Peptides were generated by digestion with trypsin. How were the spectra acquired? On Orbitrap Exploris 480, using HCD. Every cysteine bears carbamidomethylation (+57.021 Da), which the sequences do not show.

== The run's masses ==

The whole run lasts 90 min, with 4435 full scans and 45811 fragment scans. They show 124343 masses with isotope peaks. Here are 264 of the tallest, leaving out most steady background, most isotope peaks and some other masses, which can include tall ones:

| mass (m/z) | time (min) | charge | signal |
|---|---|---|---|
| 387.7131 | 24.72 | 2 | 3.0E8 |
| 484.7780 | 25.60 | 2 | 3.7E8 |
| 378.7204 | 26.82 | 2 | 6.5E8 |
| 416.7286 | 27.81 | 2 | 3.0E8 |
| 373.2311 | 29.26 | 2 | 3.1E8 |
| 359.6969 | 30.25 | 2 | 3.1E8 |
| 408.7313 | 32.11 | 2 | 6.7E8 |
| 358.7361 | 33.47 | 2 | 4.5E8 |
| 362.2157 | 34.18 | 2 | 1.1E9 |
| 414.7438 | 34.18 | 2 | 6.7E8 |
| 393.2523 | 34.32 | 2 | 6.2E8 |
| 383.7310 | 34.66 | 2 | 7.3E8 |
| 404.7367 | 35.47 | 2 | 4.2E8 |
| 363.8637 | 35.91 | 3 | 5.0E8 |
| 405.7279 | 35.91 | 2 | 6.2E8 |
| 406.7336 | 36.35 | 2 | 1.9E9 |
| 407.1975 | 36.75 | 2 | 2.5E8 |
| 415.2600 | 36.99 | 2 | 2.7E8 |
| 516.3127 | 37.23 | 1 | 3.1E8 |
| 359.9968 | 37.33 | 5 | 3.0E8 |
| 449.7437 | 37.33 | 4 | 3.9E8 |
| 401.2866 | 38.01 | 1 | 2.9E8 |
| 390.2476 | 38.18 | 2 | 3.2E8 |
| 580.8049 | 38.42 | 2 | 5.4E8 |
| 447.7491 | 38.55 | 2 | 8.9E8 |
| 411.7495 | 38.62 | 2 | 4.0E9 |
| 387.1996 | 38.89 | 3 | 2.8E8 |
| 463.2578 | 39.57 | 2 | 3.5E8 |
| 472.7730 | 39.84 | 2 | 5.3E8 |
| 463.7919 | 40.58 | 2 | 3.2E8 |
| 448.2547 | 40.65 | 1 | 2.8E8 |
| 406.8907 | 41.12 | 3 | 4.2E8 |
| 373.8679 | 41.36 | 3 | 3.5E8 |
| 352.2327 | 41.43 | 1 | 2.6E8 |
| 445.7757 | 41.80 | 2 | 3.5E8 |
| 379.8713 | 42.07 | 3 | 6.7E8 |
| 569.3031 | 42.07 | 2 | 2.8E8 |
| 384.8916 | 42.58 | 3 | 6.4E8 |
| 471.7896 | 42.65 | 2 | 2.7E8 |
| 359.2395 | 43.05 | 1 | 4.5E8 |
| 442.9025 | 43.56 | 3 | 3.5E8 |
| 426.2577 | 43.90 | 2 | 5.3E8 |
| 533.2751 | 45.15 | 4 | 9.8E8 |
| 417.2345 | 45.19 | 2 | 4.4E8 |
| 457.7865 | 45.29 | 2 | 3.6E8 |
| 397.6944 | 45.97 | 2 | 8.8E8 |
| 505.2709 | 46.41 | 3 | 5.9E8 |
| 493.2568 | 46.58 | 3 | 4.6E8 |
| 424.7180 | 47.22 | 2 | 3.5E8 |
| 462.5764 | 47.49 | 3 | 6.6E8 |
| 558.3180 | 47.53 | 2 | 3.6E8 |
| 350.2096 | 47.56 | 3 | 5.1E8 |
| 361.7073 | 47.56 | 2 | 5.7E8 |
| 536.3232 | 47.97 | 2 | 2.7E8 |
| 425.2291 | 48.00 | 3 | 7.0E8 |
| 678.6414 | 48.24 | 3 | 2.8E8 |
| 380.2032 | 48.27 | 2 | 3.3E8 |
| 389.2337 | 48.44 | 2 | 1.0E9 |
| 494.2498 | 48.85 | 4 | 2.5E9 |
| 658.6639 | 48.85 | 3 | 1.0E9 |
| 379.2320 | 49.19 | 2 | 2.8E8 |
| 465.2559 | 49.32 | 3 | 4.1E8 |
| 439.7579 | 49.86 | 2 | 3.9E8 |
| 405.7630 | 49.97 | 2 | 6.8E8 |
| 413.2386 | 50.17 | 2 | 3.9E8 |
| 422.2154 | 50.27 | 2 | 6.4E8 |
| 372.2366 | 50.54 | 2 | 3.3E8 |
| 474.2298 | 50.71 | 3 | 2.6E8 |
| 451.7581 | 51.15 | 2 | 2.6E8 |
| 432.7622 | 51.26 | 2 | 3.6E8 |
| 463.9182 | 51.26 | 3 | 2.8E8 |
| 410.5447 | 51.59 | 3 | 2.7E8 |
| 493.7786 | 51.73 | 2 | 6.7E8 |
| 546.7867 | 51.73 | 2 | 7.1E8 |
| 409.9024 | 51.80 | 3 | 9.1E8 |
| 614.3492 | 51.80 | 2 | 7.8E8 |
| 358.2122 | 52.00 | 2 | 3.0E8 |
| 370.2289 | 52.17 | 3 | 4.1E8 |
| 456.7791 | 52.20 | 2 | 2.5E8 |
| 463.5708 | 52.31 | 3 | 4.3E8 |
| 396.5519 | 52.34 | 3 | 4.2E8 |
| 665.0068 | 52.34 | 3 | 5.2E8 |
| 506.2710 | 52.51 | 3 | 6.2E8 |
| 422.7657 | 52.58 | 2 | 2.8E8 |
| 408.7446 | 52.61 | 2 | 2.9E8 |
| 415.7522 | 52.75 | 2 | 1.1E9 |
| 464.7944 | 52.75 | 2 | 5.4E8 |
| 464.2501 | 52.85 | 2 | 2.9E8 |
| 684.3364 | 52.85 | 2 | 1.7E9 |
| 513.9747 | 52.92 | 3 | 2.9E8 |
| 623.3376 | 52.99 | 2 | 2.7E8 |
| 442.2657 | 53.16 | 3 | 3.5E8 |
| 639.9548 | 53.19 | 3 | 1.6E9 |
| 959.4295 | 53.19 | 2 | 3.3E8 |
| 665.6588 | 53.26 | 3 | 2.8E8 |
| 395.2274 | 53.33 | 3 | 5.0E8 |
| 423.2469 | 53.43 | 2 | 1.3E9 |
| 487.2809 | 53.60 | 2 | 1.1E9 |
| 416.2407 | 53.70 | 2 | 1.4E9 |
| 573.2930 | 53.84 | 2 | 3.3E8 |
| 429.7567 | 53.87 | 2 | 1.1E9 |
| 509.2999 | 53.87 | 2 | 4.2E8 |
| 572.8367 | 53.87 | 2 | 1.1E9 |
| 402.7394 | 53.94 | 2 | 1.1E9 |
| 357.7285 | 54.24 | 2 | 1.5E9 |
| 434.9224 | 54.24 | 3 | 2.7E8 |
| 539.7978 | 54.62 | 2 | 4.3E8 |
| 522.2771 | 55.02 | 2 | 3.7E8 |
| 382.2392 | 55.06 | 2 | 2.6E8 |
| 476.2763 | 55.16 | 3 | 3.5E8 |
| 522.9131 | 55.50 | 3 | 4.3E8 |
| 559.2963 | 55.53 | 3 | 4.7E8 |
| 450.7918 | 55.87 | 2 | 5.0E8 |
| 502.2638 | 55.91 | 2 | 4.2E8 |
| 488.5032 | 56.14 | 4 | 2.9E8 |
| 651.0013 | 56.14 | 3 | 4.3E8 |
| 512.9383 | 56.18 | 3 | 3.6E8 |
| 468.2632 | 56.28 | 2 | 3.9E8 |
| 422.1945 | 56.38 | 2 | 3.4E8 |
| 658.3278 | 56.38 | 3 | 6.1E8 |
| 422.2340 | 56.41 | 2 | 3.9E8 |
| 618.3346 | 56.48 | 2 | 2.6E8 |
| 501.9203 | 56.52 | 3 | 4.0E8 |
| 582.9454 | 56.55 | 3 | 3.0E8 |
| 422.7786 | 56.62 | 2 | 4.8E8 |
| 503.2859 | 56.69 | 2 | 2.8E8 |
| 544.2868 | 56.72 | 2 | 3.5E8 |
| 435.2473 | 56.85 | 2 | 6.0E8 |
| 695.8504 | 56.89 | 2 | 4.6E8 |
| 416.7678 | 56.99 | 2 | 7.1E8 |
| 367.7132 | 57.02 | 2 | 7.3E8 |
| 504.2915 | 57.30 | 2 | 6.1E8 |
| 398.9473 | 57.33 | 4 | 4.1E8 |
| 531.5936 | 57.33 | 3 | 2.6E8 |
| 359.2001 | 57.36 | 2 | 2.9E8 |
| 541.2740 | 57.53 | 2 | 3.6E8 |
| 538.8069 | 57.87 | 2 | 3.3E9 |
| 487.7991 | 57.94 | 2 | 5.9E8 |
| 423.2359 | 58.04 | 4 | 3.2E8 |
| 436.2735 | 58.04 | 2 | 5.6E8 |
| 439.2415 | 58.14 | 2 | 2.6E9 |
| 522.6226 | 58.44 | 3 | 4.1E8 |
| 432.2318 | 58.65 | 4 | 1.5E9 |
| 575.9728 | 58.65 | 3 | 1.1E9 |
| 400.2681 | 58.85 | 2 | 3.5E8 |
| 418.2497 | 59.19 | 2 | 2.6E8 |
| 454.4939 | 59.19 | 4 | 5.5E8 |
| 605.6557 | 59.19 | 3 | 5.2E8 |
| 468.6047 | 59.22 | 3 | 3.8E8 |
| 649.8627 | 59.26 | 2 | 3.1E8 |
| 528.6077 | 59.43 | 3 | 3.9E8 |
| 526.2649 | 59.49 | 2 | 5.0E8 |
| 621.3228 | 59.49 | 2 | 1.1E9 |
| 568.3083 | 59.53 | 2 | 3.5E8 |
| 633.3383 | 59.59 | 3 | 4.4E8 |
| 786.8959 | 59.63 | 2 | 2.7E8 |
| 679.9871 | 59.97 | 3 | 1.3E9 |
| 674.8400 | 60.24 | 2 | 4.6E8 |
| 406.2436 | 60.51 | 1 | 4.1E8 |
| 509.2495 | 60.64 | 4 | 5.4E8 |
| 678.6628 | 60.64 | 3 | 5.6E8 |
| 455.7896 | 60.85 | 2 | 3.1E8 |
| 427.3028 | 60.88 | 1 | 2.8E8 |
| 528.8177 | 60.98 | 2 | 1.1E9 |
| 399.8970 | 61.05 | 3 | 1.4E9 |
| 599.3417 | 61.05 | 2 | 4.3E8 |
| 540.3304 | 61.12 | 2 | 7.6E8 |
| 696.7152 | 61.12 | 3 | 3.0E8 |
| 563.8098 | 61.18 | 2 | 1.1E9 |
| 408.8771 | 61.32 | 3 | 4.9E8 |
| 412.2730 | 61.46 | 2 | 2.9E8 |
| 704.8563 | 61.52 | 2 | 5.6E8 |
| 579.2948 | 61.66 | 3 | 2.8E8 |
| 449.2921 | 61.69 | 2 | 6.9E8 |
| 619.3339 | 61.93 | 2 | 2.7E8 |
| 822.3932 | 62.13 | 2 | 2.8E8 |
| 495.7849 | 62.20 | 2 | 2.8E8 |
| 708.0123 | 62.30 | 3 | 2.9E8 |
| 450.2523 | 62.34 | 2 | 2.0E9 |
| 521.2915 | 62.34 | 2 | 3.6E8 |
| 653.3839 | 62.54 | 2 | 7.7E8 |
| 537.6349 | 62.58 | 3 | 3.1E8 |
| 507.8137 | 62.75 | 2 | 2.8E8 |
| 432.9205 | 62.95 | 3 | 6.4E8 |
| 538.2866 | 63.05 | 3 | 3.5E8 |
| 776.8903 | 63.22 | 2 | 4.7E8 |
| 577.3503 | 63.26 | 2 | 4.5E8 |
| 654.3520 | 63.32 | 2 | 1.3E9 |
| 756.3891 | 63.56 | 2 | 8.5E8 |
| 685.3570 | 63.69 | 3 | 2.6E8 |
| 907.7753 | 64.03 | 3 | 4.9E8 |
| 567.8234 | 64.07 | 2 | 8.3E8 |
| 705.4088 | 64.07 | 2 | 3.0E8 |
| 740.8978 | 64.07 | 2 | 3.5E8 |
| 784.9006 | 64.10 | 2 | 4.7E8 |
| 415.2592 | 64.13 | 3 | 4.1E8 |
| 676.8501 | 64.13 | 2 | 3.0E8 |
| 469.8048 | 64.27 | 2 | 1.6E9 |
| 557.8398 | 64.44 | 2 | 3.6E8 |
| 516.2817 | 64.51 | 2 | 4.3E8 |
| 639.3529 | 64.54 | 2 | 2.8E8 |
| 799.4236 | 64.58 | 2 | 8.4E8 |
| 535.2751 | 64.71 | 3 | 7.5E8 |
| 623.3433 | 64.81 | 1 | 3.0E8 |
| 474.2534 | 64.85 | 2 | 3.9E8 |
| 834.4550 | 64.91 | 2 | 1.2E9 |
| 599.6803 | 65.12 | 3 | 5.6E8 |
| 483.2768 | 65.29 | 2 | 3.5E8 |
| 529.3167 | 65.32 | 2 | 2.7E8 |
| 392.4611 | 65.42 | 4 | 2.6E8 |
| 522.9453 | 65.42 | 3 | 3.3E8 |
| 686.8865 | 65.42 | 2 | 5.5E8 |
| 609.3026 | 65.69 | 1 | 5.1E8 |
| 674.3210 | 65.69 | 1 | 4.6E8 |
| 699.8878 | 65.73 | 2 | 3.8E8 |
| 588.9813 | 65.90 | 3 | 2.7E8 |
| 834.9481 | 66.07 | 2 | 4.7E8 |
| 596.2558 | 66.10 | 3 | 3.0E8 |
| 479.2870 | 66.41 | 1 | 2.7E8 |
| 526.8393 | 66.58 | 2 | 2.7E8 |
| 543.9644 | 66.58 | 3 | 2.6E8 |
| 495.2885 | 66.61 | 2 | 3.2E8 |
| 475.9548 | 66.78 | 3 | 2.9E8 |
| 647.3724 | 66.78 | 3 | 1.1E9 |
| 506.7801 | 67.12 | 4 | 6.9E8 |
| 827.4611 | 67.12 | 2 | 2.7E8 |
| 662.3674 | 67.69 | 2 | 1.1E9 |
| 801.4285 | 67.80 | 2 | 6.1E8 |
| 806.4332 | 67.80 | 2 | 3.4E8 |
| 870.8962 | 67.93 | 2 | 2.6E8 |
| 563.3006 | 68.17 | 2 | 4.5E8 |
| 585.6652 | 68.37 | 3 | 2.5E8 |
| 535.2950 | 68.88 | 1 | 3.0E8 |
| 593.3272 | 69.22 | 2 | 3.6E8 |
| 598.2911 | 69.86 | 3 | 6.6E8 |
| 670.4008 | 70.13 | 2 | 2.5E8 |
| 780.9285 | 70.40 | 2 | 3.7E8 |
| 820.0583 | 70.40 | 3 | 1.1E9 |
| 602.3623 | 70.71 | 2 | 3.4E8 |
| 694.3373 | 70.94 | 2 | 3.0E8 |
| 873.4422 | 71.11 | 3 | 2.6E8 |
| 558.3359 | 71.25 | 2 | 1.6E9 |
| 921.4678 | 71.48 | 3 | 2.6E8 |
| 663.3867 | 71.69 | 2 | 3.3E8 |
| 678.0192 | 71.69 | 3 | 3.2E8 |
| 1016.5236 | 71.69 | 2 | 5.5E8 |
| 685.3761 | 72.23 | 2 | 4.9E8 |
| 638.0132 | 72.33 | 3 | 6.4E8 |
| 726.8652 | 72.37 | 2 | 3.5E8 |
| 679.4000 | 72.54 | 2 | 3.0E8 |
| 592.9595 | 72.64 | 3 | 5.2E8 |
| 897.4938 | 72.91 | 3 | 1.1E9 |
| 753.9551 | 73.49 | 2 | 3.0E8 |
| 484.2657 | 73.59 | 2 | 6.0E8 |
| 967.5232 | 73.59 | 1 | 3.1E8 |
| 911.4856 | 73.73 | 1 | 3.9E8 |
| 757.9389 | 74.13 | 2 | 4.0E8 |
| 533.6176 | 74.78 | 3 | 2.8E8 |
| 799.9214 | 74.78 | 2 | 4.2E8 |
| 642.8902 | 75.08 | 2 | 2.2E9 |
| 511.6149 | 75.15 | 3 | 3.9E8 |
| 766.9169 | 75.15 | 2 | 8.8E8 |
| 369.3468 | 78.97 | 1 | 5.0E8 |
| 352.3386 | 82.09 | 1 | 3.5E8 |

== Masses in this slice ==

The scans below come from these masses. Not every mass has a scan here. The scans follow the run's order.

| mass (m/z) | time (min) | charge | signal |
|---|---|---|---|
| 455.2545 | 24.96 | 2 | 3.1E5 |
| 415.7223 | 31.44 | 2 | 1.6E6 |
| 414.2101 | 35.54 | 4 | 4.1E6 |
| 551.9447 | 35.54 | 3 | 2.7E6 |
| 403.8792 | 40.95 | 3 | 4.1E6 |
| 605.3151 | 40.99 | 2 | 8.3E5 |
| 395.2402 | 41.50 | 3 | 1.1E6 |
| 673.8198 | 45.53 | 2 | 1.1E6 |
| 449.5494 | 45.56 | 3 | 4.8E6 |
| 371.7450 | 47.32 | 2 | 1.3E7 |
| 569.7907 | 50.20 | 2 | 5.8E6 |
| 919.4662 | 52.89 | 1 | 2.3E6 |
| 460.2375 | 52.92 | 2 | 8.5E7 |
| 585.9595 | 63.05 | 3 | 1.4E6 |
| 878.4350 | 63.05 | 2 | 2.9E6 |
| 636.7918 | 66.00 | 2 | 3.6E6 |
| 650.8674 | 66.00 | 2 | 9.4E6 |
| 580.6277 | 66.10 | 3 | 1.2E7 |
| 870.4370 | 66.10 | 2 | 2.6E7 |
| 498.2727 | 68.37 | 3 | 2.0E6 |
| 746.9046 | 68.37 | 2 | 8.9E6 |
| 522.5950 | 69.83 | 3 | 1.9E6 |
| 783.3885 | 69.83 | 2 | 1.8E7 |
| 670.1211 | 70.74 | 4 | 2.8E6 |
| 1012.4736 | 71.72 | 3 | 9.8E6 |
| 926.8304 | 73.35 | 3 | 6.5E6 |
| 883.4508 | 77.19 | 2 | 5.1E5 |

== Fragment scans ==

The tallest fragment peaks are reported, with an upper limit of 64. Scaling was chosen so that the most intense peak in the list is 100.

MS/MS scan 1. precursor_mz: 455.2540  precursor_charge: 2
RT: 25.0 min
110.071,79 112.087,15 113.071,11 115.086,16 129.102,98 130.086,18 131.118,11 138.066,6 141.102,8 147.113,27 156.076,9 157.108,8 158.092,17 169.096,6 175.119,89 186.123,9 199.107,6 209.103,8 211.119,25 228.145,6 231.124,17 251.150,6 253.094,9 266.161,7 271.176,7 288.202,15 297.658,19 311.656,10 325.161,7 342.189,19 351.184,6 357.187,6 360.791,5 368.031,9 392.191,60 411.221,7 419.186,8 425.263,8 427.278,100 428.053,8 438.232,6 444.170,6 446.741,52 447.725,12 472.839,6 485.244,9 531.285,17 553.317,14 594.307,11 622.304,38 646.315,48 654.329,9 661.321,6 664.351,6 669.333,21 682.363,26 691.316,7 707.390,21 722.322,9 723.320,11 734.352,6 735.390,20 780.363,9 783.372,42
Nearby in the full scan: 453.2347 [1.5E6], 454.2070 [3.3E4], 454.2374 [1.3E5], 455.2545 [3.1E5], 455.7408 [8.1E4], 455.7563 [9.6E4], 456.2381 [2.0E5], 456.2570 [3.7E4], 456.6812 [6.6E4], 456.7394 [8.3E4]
Peak annotations: 175.119 = y1 +R, 288.202 = y2 +I, 425.263 = y3 +H, 553.317 = y4 +Q, 682.363 = y5 +E, 228.145 = b2 +AR, 357.187 = b3 +E, 485.244 = b4 +Q, 622.304 = b5 +H, 311.656 = b5++, 735.390 = b6 +I, 157.108 = y1-H2O, 158.092 = y1-NH3, 271.176 = y2-NH3, 664.351 = y5-H2O, 411.221 = y6-NH3++, 211.119 = b2-NH3, 594.307 = a5, 707.390 = a6, 446.741 = prec-NH3++, 110.071 = H immonium, 112.087 = R-NH3 immonium
Likeliest peptide: AREQHIR (confidence 98%)

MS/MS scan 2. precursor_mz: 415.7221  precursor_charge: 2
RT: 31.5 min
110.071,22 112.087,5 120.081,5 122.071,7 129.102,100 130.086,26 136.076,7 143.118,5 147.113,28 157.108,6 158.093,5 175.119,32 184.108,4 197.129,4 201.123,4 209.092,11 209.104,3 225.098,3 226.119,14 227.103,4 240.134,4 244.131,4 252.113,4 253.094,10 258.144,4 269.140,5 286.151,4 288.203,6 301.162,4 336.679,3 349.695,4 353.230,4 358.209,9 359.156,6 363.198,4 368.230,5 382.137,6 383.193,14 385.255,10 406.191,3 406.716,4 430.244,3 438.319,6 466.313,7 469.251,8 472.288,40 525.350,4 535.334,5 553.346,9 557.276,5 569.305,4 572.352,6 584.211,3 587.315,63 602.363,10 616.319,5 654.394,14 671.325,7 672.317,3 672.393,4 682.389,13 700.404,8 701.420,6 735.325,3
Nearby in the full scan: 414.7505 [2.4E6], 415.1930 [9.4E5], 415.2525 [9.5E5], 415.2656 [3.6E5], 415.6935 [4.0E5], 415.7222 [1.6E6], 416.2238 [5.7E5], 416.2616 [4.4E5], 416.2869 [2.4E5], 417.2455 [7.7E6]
Peak annotations: 175.119 = y1 +R, 288.203 = y2 +L, 385.255 = y3 +P, 472.288 = y4 +S, 587.315 = y5 +D, 358.209 = y6++ +K, 244.131 = b2 +DK, 359.156 = b3 +D, 157.108 = y1-H2O, 158.093 = y1-NH3, 368.230 = y3-NH3, 569.305 = y5-H2O, 349.695 = y6-NH3++, 226.119 = b2-H2O, 227.103 = b2-NH3, 406.716 = prec-H2O++, 112.087 = R-NH3 immonium
Likeliest peptide: DKDSPLR (confidence 99%)
Likely interfering peptide: RPVISEK/2 at m/z 414.75, with 147.113 = y1, 353.230 = b3, 466.313 = b4, 553.346 = b5, 672.393 = y6, 682.389 = b6

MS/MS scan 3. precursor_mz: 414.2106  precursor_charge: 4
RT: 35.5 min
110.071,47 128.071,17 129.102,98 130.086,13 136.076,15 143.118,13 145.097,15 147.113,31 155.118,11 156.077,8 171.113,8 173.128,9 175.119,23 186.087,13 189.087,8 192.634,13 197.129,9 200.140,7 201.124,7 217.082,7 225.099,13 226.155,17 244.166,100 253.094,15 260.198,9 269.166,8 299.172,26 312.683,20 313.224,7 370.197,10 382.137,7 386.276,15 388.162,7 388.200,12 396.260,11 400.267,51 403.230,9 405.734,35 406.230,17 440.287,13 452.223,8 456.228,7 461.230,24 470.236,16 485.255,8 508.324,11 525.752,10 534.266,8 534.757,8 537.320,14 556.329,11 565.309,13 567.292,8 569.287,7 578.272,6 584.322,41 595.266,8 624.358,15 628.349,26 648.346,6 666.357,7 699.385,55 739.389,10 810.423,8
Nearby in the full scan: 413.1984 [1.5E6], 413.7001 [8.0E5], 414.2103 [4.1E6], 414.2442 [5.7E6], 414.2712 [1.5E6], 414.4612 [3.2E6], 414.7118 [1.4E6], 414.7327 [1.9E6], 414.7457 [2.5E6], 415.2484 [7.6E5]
Peak annotations: 175.119 = y1 +R, 400.267 = y3 +PK, 269.166 = y4++ +H, 624.358 = y5 +S, 312.683 = y5++, 739.389 = y6 +D, 370.197 = y6++, 810.423 = y7 +A, 470.236 = y8++ +E, 534.757 = y9++ +E, 578.272 = y10++ +S, 171.113 = b2 +LG, 299.172 = b3 +Q, 461.230 = y8-H2O++, 525.752 = y9-H2O++, 569.287 = b6-NH3, 143.118 = a2, 110.071 = H immonium
Likeliest peptide: LGQISSEEADSHPKR (confidence 99%)

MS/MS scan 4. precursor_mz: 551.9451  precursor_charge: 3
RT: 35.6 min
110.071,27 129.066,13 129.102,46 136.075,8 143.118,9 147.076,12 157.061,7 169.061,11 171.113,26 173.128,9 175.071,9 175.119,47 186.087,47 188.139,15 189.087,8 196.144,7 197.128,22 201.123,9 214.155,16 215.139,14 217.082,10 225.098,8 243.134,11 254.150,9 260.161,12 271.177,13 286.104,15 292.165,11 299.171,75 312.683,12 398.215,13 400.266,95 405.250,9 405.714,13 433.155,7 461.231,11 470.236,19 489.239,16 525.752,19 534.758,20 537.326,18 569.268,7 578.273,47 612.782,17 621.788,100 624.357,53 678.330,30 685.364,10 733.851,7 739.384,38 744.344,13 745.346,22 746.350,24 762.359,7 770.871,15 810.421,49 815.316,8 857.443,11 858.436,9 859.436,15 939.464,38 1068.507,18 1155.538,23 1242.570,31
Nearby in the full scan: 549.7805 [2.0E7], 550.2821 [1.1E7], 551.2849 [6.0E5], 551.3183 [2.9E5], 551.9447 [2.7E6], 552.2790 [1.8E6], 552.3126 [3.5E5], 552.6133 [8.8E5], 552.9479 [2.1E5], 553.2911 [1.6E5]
Same neutral mass as scan 3, at another charge and at about the same time. Shared peaks include that scan's y3, y5, y5++, y6, y7, y8++, y9++ and y10++.
Peak annotations: 175.119 = y1 +R, 400.266 = y3 +PK, 537.326 = y4 +H, 624.357 = y5 +S, 312.683 = y5++, 739.384 = y6 +D, 810.421 = y7 +A, 405.714 = y7++, 939.464 = y8 +E, 470.236 = y8++, 1068.507 = y9 +E, 534.758 = y9++, 1155.538 = y10 +S, 578.273 = y10++, 1242.570 = y11 +S, 621.788 = y11++, 678.330 = y12++ +I, 770.871 = y14++ +GQ, 171.113 = b2 +LG, 299.171 = b3 +Q, 461.231 = y8-H2O++, 525.752 = y9-H2O++, 569.268 = y10-H2O++, 612.782 = y11-H2O++, 733.851 = y13-NH3++, 762.359 = y14-NH3++, 143.118 = a2, 271.177 = a3, 147.076 = int SS-CO, 157.061 = int SS-H2O, 173.128 = int IS-CO, 175.071 = int SS, 186.087 = int GQ, 189.087 = int SE-CO, 201.123 = int IS, 217.082 = int SE, 225.098 = int SH, 433.155 = int SSEE, 110.071 = H immonium
Likeliest peptide: LGQISSEEADSHPKR (confidence 99%)

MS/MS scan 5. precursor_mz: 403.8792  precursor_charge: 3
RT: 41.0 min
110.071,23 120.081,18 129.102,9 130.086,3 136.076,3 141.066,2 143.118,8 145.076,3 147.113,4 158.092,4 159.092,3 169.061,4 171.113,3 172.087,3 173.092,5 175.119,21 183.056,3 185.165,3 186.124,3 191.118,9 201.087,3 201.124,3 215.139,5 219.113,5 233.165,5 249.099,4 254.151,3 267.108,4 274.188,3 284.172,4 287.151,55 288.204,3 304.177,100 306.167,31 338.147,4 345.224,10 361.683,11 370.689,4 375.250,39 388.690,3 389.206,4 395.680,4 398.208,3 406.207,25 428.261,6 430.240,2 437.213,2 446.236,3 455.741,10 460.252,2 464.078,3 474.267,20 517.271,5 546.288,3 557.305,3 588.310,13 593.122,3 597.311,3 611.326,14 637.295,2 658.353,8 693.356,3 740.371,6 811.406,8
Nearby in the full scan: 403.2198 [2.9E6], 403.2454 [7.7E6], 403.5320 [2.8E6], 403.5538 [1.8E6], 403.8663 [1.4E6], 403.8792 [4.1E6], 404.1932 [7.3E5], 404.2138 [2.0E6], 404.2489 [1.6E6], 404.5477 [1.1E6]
Peak annotations: 175.119 = y1 +R, 274.188 = y2 +V, 345.224 = y3 +A, 474.267 = y4 +E, 611.326 = y5 +H, 306.167 = y5++, 740.371 = y6 +E, 370.689 = y6++, 811.406 = y7 +A, 406.207 = y7++, 455.741 = y8++ +V, 158.092 = y1-NH3, 361.683 = y6-H2O++, 169.061 = b2-H2O, 338.147 = int AEH, 437.213 = int VAEH, 110.071 = H immonium
Likeliest peptide: EGLVAEHEAVR (confidence 99%)

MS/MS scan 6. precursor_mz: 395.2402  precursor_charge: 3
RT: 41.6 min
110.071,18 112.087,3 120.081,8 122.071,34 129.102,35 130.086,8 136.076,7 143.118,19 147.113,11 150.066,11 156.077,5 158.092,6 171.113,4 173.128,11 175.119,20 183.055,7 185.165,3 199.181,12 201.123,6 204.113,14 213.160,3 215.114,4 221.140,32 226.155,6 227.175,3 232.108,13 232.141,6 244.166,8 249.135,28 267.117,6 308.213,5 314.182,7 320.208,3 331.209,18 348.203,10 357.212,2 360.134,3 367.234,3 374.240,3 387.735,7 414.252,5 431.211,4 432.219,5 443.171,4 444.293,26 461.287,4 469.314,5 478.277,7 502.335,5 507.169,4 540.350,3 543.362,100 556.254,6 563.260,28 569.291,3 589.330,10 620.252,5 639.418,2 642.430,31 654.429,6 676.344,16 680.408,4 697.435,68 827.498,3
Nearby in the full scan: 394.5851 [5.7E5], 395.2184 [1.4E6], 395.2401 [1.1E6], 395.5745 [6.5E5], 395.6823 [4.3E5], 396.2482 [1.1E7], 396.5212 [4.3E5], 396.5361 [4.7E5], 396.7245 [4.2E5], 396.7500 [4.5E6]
Peak annotations: 147.113 = y1 +K, 374.240 = y3 +NL, 502.335 = y4 +K, 308.213 = y5++ +L, 827.498 = y7 +PD, 414.252 = y7++, 357.212 = b3 +KVE, 569.291 = b5 +PD, 129.102 = y1-H2O, 130.086 = y1-NH3
Likeliest peptide: KVEPDLKNLK (confidence 90%)

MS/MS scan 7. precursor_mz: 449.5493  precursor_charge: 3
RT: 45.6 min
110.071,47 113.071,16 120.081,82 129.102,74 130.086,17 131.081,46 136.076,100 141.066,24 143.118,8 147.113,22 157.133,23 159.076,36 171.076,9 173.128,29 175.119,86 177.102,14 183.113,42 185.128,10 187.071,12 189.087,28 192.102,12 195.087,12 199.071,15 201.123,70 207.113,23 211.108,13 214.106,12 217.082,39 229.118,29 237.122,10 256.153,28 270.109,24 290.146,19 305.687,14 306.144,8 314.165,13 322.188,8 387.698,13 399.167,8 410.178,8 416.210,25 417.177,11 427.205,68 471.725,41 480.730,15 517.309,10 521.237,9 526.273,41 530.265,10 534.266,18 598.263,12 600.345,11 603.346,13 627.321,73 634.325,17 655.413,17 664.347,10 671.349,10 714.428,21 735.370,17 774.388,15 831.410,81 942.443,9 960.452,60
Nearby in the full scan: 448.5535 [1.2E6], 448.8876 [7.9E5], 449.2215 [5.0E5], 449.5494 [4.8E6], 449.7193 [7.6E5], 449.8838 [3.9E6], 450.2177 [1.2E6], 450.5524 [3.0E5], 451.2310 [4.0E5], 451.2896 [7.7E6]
Peak annotations: 175.119 = y1 +R, 290.146 = y2 +D, 427.205 = y3 +H, 214.106 = y3++, 526.273 = y4 +V, 627.321 = y5 +T, 314.165 = y5++, 774.388 = y6 +F, 387.698 = y6++, 831.410 = y7 +G, 416.210 = y7++, 960.452 = y8 +E, 480.730 = y8++, 530.265 = y9++ +V, 159.076 = b2 +AS, 410.178 = y3-NH3, 942.443 = y8-H2O, 471.725 = y8-H2O++, 141.066 = b2-H2O, 270.109 = b3-H2O, 131.081 = a2, 173.128 = int TV-CO, 183.113 = int TV-H2O, 187.071 = int EG, 189.087 = int SE-CO, 199.071 = int SE-H2O, 201.123 = int TV, 211.108 = int EV-H2O, 217.082 = int SE, 229.118 = int EV, 306.144 = int GFT, 110.071 = H immonium, 120.081 = F immonium
Likeliest peptide: ASEVEGFTVHDR (confidence 99%)

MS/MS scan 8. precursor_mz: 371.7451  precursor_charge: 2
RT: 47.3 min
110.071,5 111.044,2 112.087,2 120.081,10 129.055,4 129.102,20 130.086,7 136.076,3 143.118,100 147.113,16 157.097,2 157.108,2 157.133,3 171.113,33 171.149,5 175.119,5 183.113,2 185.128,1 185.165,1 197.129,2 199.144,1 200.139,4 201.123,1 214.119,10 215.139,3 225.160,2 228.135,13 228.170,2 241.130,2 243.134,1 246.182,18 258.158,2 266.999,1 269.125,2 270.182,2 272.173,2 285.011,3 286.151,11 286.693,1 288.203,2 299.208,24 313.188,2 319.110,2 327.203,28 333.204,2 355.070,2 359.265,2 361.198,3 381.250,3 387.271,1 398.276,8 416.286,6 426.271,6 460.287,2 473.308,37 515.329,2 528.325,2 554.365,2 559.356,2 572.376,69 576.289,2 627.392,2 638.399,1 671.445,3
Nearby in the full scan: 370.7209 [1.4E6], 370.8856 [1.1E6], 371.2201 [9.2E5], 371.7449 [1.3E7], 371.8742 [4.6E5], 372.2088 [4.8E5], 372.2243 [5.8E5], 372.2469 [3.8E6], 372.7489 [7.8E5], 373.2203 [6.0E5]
Peak annotations: 147.113 = y1 +K, 246.182 = y2 +V, 359.265 = y3 +L, 416.286 = y4 +G, 473.308 = y5 +G, 572.376 = y6 +V, 286.693 = y6++, 671.445 = y7 +V, 171.113 = b2 +AV, 270.182 = b3 +V, 327.203 = b4 +G, 129.102 = y1-H2O, 130.086 = y1-NH3, 228.170 = y2-H2O, 398.276 = y4-H2O, 143.118 = a2, 299.208 = a4, 157.097 = int VG, 171.149 = int VV-CO, 199.144 = int VV, 214.119 = int VGG, 228.135 = int GGL, 313.188 = int VVGG
Likeliest peptide: AVVGGLVK (confidence 99%)

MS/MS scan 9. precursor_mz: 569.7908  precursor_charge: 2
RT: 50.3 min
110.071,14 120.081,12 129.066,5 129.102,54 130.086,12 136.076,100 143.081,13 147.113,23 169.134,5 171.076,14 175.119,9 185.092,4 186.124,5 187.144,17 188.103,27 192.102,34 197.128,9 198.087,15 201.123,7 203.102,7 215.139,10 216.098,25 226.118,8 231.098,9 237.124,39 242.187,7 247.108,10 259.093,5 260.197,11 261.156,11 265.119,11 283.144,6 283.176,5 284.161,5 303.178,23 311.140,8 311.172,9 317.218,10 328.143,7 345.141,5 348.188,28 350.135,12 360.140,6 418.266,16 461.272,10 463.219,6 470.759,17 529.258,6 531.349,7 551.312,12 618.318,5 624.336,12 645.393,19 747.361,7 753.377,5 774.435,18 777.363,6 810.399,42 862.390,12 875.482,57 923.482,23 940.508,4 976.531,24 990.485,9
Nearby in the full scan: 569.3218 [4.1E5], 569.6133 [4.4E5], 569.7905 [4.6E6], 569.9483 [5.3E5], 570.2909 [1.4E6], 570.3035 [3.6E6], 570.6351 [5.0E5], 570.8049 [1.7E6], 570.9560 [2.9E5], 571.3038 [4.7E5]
Peak annotations: 147.113 = y1 +K, 261.156 = y2 +N, 348.188 = y3 +S, 461.272 = y4 +I, 624.336 = y5 +Y, 753.377 = y6 +E, 810.399 = y7 +G, 923.482 = y8 +L, 216.098 = b2 +NT, 129.102 = y1-H2O, 130.086 = y1-NH3, 198.087 = b2-H2O, 311.172 = b3-H2O, 188.103 = a2, 350.135 = int GEY, 463.219 = int LGEY, 136.076 = Y immonium
Likeliest peptide: NTLGEYISNK (confidence 99%)

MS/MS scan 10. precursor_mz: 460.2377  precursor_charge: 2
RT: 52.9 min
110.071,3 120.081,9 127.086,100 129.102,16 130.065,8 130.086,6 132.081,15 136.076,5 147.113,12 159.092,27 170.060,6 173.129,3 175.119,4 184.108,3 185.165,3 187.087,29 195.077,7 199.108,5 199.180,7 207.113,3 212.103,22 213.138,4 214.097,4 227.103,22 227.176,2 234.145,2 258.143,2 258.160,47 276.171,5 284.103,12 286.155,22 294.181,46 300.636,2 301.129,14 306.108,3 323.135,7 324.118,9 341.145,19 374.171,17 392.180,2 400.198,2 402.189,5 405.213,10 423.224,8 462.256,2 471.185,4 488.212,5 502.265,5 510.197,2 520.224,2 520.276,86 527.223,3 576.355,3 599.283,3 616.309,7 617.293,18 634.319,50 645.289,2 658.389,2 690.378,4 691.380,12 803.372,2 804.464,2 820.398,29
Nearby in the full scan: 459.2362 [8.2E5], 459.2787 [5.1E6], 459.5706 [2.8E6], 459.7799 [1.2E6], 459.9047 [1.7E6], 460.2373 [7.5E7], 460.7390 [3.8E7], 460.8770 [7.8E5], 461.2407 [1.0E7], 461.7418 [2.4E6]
Peak annotations: 147.113 = y1 +K, 294.181 = y2 +F, 423.224 = y3 +E, 520.276 = y4 +P, 634.319 = y5 +N, 820.398 = y6 +W, 286.155 = b2 +VW, 400.198 = b3 +N, 129.102 = y1-H2O, 130.086 = y1-NH3, 276.171 = y2-H2O, 405.213 = y3-H2O, 502.265 = y4-H2O, 616.309 = y5-H2O, 617.293 = y5-NH3, 803.372 = y6-NH3, 402.189 = y6-NH3++, 258.160 = a2, 184.108 = int NP-CO, 199.108 = int PE-CO, 212.103 = int NP, 227.103 = int PE, 301.129 = int WN, 323.135 = int NPE-H2O, 341.145 = int NPE, 374.171 = int PEF, 488.212 = int NPEF, 527.223 = int WNPE, 120.081 = F immonium, 159.092 = W immonium
Likeliest peptide: VWNPEFK (confidence 99%)

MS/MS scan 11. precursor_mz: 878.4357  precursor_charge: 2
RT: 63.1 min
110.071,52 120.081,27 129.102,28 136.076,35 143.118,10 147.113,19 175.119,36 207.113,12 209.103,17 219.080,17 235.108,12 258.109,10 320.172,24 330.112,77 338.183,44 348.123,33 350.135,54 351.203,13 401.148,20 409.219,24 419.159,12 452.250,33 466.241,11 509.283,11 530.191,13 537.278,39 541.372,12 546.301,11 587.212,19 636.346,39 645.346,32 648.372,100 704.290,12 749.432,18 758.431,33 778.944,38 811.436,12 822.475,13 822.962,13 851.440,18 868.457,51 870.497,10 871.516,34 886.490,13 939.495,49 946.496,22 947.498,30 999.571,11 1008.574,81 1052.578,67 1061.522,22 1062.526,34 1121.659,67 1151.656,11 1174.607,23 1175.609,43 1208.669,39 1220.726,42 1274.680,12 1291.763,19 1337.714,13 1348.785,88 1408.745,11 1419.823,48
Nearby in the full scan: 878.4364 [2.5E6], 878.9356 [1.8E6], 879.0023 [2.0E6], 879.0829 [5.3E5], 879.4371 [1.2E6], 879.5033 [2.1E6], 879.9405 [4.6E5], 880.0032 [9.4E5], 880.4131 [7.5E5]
Peak annotations: 147.113 = y1 +K, 351.203 = y3 +GF, 452.250 = y4 +T, 648.372 = y6 +PV, 811.436 = y7 +Y, 868.457 = y8 +G, 939.495 = y9 +A, 1052.578 = y10 +L, 1151.656 = y11 +V, 1208.669 = y12 +G, 1337.714 = y13 +E, 1408.745 = y14 +A, 348.123 = b3 +EAM[Oxidation], 419.159 = b4 +A, 704.290 = b7 +EGV, 129.102 = y1-H2O, 330.112 = b3-H2O, 401.148 = b4-H2O, 530.191 = b5-H2O, 587.212 = b6-H2O, 258.109 = int AEG, 120.081 = F immonium, 136.076 = Y immonium
Likeliest peptide: EAM[Oxidation]AEGVLAGYPVTGFK (confidence 99%)

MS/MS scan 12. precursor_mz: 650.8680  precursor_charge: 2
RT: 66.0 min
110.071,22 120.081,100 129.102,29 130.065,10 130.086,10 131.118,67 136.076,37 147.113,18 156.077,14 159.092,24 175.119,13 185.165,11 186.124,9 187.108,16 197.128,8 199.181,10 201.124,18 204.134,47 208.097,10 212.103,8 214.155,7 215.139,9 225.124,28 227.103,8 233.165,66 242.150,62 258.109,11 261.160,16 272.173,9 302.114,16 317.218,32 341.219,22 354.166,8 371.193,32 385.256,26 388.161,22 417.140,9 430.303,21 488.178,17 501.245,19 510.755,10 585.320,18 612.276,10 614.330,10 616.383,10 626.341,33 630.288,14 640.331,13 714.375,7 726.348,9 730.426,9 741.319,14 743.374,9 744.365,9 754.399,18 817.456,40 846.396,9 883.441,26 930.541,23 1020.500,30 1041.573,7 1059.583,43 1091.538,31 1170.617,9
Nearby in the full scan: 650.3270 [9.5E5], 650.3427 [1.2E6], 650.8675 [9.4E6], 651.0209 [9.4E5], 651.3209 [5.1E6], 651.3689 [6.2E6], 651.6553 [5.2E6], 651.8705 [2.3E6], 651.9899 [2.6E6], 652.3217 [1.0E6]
Peak annotations: 147.113 = y1 +K, 204.134 = y2 +G, 317.218 = y3 +I, 430.303 = y4 +L, 616.383 = y5 +W, 730.426 = y6 +N, 817.456 = y7 +S, 930.541 = y8 +I, 1059.583 = y9 +E, 242.150 = b2 +LQ, 371.193 = b3 +E, 129.102 = y1-H2O, 130.086 = y1-NH3, 186.124 = y2-H2O, 187.108 = y2-NH3, 1041.573 = y9-H2O, 1170.617 = y10-NH3, 585.320 = y10-H2O++, 225.124 = b2-NH3, 354.166 = b3-NH3, 214.155 = a2, 388.161 = int SNW, 501.245 = int ISNW, 159.092 = W immonium
Likeliest peptide: LQEISNWLIGK (confidence 99%)
Likely interfering peptide: FIADWDIAHEQPWAPR/3 at m/z 651.32, with 175.119 = y1, 261.160 = b2, 272.173 = y2, 626.341 = y5, 754.399 = y6, 883.441 = y7, 1020.500 = y8, 1091.538 = y9

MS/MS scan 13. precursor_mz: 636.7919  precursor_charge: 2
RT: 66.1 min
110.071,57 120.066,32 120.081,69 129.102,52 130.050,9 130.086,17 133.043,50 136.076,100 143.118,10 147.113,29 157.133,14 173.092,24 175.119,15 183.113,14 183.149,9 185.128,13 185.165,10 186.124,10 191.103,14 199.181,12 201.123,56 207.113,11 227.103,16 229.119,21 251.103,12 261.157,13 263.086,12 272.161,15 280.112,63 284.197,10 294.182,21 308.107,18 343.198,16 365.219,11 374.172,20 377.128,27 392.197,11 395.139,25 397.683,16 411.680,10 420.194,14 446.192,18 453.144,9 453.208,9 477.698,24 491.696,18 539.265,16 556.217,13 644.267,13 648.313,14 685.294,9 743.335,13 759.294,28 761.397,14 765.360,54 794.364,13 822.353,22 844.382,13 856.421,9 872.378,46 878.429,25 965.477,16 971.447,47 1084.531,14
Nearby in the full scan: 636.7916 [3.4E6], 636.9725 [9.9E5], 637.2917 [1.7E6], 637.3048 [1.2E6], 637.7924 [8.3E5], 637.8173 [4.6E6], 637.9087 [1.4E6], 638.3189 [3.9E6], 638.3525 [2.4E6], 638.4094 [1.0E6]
Peak annotations: 147.113 = y1 +K, 261.157 = y2 +N, 392.197 = y3 +M, 539.265 = y4 +F, 765.360 = y6 +PE, 965.477 = y8 +SL, 308.107 = b2 +CF, 395.139 = b3 +S, 129.102 = y1-H2O, 130.086 = y1-NH3, 377.128 = b3-H2O, 133.043 = a1, 280.112 = a2, 374.172 = int PEF, 120.081 = F immonium
Likeliest peptide: CFSLPEFMNK (confidence 99%)

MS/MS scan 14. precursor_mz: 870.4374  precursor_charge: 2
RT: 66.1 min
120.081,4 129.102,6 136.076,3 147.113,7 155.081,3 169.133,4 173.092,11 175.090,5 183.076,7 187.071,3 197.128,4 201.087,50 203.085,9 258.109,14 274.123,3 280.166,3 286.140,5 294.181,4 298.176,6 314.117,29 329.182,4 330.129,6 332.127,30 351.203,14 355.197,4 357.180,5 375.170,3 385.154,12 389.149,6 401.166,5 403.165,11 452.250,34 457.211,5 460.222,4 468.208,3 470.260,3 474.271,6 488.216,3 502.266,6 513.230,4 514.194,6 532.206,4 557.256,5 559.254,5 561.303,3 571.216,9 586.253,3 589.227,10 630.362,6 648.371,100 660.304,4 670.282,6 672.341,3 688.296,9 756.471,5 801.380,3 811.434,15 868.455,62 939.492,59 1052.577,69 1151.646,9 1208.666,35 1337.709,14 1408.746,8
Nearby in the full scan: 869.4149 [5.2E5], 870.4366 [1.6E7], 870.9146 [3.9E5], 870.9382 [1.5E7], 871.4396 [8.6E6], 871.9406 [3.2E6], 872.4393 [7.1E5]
Against scan 11, the neutral mass is about 16.00 Da lighter. The peaks in common include that scan's y7, y8, y9, y10, y11, y12, y13 and y14. Moved by the same mass: scan 11's b3 to 332.127, b4 to 403.165, b7 to 688.296.
Peak annotations: 147.113 = y1 +K, 294.181 = y2 +F, 351.203 = y3 +G, 452.250 = y4 +T, 648.371 = y6 +PV, 811.434 = y7 +Y, 868.455 = y8 +G, 939.492 = y9 +A, 1052.577 = y10 +L, 1151.646 = y11 +V, 1208.666 = y12 +G, 1337.709 = y13 +E, 1408.746 = y14 +A, 201.087 = b2 +EA, 332.127 = b3 +M, 403.165 = b4 +A, 532.206 = b5 +E, 589.227 = b6 +G, 688.296 = b7 +V, 801.380 = b8 +L, 129.102 = y1-H2O, 630.362 = y6-H2O, 183.076 = b2-H2O, 314.117 = b3-H2O, 385.154 = b4-H2O, 514.194 = b5-H2O, 571.216 = b6-H2O, 670.282 = b7-H2O, 173.092 = a2, 375.170 = a4, 660.304 = a7, 169.133 = int PV-CO, 175.090 = int AM-CO, 187.071 = int EG, 197.128 = int PV, 203.085 = int AM, 258.109 = int AEG, 274.123 = int AMA, 280.166 = int PVT-H2O, 286.140 = int EGV, 298.176 = int PVT, 355.197 = int PVTG, 389.149 = int MAEG, 502.266 = int PVTGF, 120.081 = F immonium, 136.076 = Y immonium
Likeliest peptide: EAMAEGVLAGYPVTGFK (confidence 99%)

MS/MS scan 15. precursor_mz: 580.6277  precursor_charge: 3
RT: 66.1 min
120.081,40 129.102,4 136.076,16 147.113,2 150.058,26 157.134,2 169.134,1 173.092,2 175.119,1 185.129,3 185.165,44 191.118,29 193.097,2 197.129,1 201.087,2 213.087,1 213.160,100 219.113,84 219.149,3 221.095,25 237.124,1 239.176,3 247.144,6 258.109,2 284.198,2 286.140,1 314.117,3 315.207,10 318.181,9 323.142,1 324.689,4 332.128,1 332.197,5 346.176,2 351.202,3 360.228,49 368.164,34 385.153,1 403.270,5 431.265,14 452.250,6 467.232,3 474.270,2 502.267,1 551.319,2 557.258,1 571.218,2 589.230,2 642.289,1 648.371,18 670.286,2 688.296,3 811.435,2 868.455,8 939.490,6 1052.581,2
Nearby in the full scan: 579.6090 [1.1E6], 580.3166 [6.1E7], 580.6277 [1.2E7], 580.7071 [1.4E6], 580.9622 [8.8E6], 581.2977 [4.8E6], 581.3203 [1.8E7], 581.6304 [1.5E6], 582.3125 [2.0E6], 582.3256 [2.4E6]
Same neutral mass as scan 14, at another charge and at about the same time. Recurring here: scan 14's y1, y3, y4, y6, y7, y8, y9 and y10.
Peak annotations: 147.113 = y1 +K, 351.202 = y3 +GF, 452.250 = y4 +T, 551.319 = y5 +V, 648.371 = y6 +P, 324.689 = y6++, 811.435 = y7 +Y, 868.455 = y8 +G, 939.490 = y9 +A, 1052.581 = y10 +L, 201.087 = b2 +EA, 332.128 = b3 +M, 589.230 = b6 +AEG, 688.296 = b7 +V, 129.102 = y1-H2O, 314.117 = b3-H2O, 385.153 = b4-H2O, 571.218 = b6-H2O, 670.286 = b7-H2O, 173.092 = a2, 258.109 = int AEG, 284.198 = int VLA, 286.140 = int EGV, 502.267 = int PVTGF, 120.081 = F immonium, 136.076 = Y immonium
Likeliest peptide: EAMAEGVLAGYPVTGFK (confidence 99%)

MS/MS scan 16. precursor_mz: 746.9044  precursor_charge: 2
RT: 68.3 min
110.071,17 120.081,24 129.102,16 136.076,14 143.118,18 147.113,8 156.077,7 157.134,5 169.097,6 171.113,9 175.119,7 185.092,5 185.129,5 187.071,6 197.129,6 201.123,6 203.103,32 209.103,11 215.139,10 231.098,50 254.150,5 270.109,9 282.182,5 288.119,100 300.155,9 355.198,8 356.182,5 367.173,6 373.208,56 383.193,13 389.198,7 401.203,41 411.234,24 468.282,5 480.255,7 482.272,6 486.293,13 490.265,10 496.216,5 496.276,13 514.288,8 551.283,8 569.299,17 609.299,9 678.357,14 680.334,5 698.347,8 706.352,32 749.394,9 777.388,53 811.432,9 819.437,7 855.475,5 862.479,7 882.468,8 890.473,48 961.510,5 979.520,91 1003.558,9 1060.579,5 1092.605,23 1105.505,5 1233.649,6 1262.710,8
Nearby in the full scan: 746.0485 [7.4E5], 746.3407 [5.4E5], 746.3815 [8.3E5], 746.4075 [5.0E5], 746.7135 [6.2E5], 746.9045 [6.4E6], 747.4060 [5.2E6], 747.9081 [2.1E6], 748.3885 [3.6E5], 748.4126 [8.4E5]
Peak annotations: 411.234 = y4, 482.272 = y5 +A, 569.299 = y6 +S, 698.347 = y7 +E, 811.432 = y8 +L, 882.468 = y9 +A, 979.520 = y10 +P, 490.265 = y10++, 1092.605 = y11 +L, 1262.710 = y13 +GI, 231.098 = b2 +TE, 288.119 = b3 +G, 401.203 = b4 +I, 514.288 = b5 +L, 185.129 = y2-H2O, 680.334 = y7-H2O, 961.510 = y10-H2O, 270.109 = b3-H2O, 383.193 = b4-H2O, 496.276 = b5-H2O, 203.103 = a2, 373.208 = a4, 486.293 = a5, 143.118 = int GI-CO, 169.097 = int PA, 171.113 = int GI, 187.071 = int EG, 209.103 = int AH, 282.182 = int LPA, 300.155 = int EGI, 367.173 = int SAHA, 110.071 = H immonium
Likeliest peptide: TEGILPALESAHALA (confidence 85%) / TEGIIPALESAHAIA (confidence 15%)

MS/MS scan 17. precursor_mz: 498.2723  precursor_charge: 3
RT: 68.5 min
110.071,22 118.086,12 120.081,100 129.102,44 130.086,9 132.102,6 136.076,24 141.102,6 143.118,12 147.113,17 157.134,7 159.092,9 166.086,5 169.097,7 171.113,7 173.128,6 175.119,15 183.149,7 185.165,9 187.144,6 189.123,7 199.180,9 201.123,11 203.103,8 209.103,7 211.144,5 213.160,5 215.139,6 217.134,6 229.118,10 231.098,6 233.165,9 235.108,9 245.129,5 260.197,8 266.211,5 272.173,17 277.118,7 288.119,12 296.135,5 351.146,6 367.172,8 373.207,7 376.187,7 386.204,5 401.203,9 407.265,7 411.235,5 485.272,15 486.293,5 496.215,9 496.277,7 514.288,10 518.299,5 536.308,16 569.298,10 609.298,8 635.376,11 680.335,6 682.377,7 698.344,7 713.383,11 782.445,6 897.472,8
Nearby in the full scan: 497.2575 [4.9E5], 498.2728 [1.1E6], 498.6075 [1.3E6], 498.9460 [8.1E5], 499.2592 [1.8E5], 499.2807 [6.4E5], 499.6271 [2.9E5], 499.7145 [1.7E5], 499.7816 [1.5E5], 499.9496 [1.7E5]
Same neutral mass as scan 16, in a different charge state and at about the same time. Shared peaks include scan 16's b2, b3, b4, b5, y4, y6 and y7.
Peak annotations: 411.235 = y4, 569.298 = y6 +SA, 698.344 = y7 +E, 231.098 = b2 +TE, 288.119 = b3 +G, 401.203 = b4 +I, 514.288 = b5 +L, 682.377 = b7 +PA, 680.335 = y7-H2O, 496.277 = b5-H2O, 203.103 = a2, 373.207 = a4, 486.293 = a5, 110.071 = H immonium
Likeliest peptide: TEGILPALESAHALA (confidence 80%) / TEGIIPALESAHAIA (confidence 15%)

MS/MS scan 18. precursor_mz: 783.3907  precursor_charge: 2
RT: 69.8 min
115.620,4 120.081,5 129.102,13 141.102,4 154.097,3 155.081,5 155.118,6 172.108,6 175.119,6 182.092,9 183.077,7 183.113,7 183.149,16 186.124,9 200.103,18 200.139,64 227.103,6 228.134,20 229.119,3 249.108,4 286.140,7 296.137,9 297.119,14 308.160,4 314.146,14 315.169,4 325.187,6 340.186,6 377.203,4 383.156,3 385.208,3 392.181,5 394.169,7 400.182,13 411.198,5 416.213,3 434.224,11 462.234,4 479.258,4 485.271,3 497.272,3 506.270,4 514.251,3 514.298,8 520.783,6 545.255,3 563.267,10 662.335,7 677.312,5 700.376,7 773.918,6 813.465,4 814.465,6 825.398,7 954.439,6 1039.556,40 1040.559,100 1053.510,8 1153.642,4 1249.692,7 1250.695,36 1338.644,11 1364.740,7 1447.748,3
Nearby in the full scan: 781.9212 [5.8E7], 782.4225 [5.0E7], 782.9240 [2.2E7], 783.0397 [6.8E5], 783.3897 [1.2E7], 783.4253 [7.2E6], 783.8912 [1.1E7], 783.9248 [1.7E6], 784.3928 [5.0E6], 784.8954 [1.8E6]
Peak annotations: 249.108 = y2 +TE, 377.203 = y3 +K, 434.224 = y4 +G, 563.267 = y5 +E, 662.335 = y6 +V, 825.398 = y7 +Y, 954.439 = y8 +E, 1053.510 = y9 +V, 1338.644 = y12 +GDI, 228.134 = b2 +NI, 400.182 = b4 +GD, 416.213 = y4-H2O, 545.255 = y5-H2O, 383.156 = b4-NH3, 200.139 = a2, 286.140 = int IGD, 385.208 = int GDIV, 392.181 = int VEY
Likeliest peptide: NIGDIVEYVEGKTE (confidence 99%)

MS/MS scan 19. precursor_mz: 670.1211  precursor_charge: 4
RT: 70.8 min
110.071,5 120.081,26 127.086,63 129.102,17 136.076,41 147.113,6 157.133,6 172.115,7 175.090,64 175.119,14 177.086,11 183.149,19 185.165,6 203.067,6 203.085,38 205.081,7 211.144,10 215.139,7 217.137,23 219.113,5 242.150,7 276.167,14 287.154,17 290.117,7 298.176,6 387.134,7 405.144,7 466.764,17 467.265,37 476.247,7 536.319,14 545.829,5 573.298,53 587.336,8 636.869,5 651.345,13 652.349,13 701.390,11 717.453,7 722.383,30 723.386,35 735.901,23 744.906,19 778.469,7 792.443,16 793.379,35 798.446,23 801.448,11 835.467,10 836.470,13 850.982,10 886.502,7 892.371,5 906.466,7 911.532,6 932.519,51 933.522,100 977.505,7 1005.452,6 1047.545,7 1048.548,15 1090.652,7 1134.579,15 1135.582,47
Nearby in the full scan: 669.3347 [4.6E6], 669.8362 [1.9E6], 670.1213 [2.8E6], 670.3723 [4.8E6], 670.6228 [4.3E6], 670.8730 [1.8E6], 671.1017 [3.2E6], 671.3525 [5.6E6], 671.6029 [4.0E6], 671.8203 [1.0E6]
Peak annotations: 175.119 = y1 +R, 276.167 = y2 +T, 476.247 = y4 +AE, 573.298 = y5 +P, 287.154 = y5++, 793.379 = y7 +GY, 906.466 = y8 +L, 977.505 = y9 +A, 932.519 = b8, 466.764 = b8++, 587.336 = b10++ +LQ, 636.869 = b11++ +V, 701.390 = b12++ +E, 744.906 = b13++ +S, 801.448 = b14++ +I, 850.982 = b15++ +V, 886.502 = b16++ +A, 735.901 = b13-H2O++, 792.443 = b14-H2O++, 242.150 = int ALG, 110.071 = H immonium, 136.076 = Y immonium
Likeliest peptide: KLLDIPDHLQVESIVALGYPAETR (confidence 99%)
Likely interfering peptide: AMSDPIADFLTR/2 at m/z 668.83, with 203.085 = b2, 290.117 = b3, 405.144 = b4, 536.319 = y4, 651.345 = y5, 722.383 = y6, 835.467 = y7, 1047.545 = y9, 1134.579 = y10

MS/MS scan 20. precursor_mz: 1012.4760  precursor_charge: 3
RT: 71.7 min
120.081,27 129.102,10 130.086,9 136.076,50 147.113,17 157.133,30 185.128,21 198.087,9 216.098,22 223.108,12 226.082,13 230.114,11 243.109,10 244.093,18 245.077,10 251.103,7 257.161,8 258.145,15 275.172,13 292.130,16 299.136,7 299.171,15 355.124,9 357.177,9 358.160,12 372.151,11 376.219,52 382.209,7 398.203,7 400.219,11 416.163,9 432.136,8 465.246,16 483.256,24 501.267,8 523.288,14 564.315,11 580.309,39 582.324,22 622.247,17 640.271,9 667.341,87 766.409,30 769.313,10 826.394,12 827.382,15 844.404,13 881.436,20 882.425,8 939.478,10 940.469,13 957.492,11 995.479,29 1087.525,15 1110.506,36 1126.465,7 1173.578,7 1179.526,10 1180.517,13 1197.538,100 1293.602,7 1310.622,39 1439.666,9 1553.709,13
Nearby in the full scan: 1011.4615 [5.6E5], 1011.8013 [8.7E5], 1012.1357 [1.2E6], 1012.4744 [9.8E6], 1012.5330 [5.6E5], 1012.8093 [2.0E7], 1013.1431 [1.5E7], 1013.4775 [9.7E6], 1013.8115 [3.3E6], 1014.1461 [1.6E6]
Peak annotations: 147.113 = y1 +K, 275.172 = y2 +Q, 376.219 = y3 +T, 523.288 = y4 +F, 580.309 = y5 +G, 667.341 = y6 +S, 766.409 = y7 +V, 881.436 = y8 +D, 995.479 = y9 +N, 1110.506 = y10 +D, 1197.538 = y11 +S, 1310.622 = y12 +L, 1439.666 = y13 +E, 1553.709 = y14 +N, 185.128 = b2 +AL, 299.171 = b3 +N, 400.219 = b4 +T, 501.267 = b5 +T, 844.404 = b8 +VDE, 957.492 = b9 +L, 129.102 = y1-H2O, 130.086 = y1-NH3, 257.161 = y2-H2O, 258.145 = y2-NH3, 1179.526 = y11-H2O, 1180.517 = y11-NH3, 1293.602 = y12-NH3, 382.209 = b4-H2O, 483.256 = b5-H2O, 582.324 = b6-H2O, 826.394 = b8-H2O, 827.382 = b8-NH3, 939.478 = b9-H2O, 940.469 = b9-NH3, 1087.525 = b10-NH3, 1173.578 = b11-H2O, 157.133 = a2, 198.087 = int NT-H2O, 216.098 = int NT, 223.108 = int SY-CO, 226.082 = int NE-H2O, 230.114 = int TQ, 243.109 = int QN, 244.093 = int NE, 245.077 = int DE, 251.103 = int SY, 292.130 = int YQ, 357.177 = int NEL, 358.160 = int DEL, 372.151 = int QNE, 432.136 = int SDND, 120.081 = F immonium, 136.076 = Y immonium
Likeliest peptide: ALNTTVDELFSYQNELSDNDVSGFTQK (confidence 99%)

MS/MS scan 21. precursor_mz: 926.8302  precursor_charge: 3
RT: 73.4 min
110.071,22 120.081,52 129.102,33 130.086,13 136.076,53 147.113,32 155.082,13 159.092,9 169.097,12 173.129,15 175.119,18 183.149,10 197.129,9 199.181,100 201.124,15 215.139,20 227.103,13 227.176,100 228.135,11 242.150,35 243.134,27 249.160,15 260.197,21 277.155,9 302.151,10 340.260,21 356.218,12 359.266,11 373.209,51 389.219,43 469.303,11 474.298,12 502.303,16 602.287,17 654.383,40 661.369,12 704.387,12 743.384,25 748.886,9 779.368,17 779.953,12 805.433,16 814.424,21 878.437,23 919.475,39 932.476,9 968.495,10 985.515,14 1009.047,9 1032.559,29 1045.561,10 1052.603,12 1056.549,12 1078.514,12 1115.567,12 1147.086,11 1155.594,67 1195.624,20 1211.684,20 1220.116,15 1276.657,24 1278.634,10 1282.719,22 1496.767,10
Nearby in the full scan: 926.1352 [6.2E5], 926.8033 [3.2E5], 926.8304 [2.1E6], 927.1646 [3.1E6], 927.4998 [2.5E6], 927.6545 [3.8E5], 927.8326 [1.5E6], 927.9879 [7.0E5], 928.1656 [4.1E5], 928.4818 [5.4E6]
Peak annotations: 147.113 = y1 +K, 260.197 = y2 +L, 359.266 = y3 +V, 474.298 = y4 +D, 704.387 = y6 +TE, 805.433 = y7 +T, 919.475 = y8 +N, 1032.559 = y9 +L, 1195.624 = y10 +Y, 1496.767 = y13 +PGF, 748.886 = y13++, 1155.594 = y20++, 1220.116 = y21++ +E, 1276.657 = y22++ +L, 227.176 = b2 +LL, 340.260 = b3 +L, 469.303 = b4 +E, 1211.684 = b10, 1282.719 = b11 +A, 129.102 = y1-H2O, 130.086 = y1-NH3, 1147.086 = y20-NH3++, 199.181 = a2, 155.082 = int PG, 169.097 = int AP, 215.139 = int LE-CO, 227.103 = int EP, 228.135 = int LN, 243.134 = int LE, 249.160 = int YL-CO, 277.155 = int YL, 302.151 = int PGF, 356.218 = int LLE, 743.384 = int PLNRFD, 120.081 = F immonium, 136.076 = Y immonium
Likeliest peptide: LLLEPLNRFDAPGFYLNTTEDVLK (confidence 99%)

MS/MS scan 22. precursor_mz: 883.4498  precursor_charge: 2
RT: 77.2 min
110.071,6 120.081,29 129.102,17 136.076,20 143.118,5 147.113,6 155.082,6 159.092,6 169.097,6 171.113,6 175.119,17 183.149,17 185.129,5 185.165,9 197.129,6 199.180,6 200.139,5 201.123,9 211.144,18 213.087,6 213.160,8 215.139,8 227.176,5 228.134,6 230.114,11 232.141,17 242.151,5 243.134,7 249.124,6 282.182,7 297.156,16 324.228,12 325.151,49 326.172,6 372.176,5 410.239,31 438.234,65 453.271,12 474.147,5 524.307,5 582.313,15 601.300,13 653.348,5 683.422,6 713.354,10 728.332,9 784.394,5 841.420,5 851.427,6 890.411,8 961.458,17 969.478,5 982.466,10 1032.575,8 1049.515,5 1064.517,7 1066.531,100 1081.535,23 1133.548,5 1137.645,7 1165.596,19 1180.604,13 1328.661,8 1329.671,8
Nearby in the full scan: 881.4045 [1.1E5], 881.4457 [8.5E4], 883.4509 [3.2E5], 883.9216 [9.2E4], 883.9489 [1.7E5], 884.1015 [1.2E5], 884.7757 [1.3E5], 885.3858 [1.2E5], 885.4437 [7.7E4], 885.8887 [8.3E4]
Peak annotations: 175.119 = y1 +R, 232.141 = y2 +G, 728.332 = y6, 841.420 = y7 +L, 969.478 = y9 +GA, 1066.531 = y10 +P, 1165.596 = y11 +V, 1328.661 = y12 +Y, 325.151 = b3 +[Gln->pyro-Glu]-QNV, 438.234 = b4 +L, 601.300 = b5 +Y, 297.156 = a3, 410.239 = a4, 155.082 = int PG, 185.129 = int AL, 185.165 = int VL-CO, 197.129 = int VP, 213.160 = int VL, 242.151 = int GAL, 120.081 = F immonium, 136.076 = Y immonium, 1329.671 = y12 isotope
Likeliest peptide: [Gln->pyro-Glu]-QNVLYVPGALFYADGR (confidence 99%)

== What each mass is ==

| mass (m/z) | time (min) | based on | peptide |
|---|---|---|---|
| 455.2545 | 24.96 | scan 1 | AREQHIR |
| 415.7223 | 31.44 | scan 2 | DKDSPLR |
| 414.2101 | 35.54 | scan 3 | LGQISSEEADSHPKR |
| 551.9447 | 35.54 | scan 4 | LGQISSEEADSHPKR |
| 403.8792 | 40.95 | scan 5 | EGLVAEHEAVR |
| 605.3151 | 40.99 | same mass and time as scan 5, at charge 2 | EGLVAEHEAVR |
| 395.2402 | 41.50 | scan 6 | KVEPDLKNLK |
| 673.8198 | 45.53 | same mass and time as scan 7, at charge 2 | ASEVEGFTVHDR |
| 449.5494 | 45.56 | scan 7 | ASEVEGFTVHDR |
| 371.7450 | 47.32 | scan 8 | AVVGGLVK |
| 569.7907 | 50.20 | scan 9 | NTLGEYISNK |
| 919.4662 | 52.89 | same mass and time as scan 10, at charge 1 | VWNPEFK |
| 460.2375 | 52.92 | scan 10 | VWNPEFK |
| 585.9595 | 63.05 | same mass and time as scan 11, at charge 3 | EAM[Oxidation]AEGVLAGYPVTGFK |
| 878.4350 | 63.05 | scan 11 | EAM[Oxidation]AEGVLAGYPVTGFK |
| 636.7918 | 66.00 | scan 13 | CFSLPEFMNK |
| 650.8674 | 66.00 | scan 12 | LQEISNWLIGK |
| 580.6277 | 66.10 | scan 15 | EAMAEGVLAGYPVTGFK |
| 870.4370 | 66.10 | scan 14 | EAMAEGVLAGYPVTGFK |
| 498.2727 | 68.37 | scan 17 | TEGILPALESAHALA (I or L uncertain) |
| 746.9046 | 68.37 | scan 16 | TEGILPALESAHALA |
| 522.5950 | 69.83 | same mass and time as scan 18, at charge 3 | NIGDIVEYVEGKTE |
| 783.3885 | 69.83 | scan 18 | NIGDIVEYVEGKTE |
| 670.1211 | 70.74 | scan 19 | KLLDIPDHLQVESIVALGYPAETR |
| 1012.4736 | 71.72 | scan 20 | ALNTTVDELFSYQNELSDNDVSGFTQK |
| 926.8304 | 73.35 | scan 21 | LLLEPLNRFDAPGFYLNTTEDVLK |
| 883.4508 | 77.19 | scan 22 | [Gln->pyro-Glu]-QNVLYVPGALFYADGR |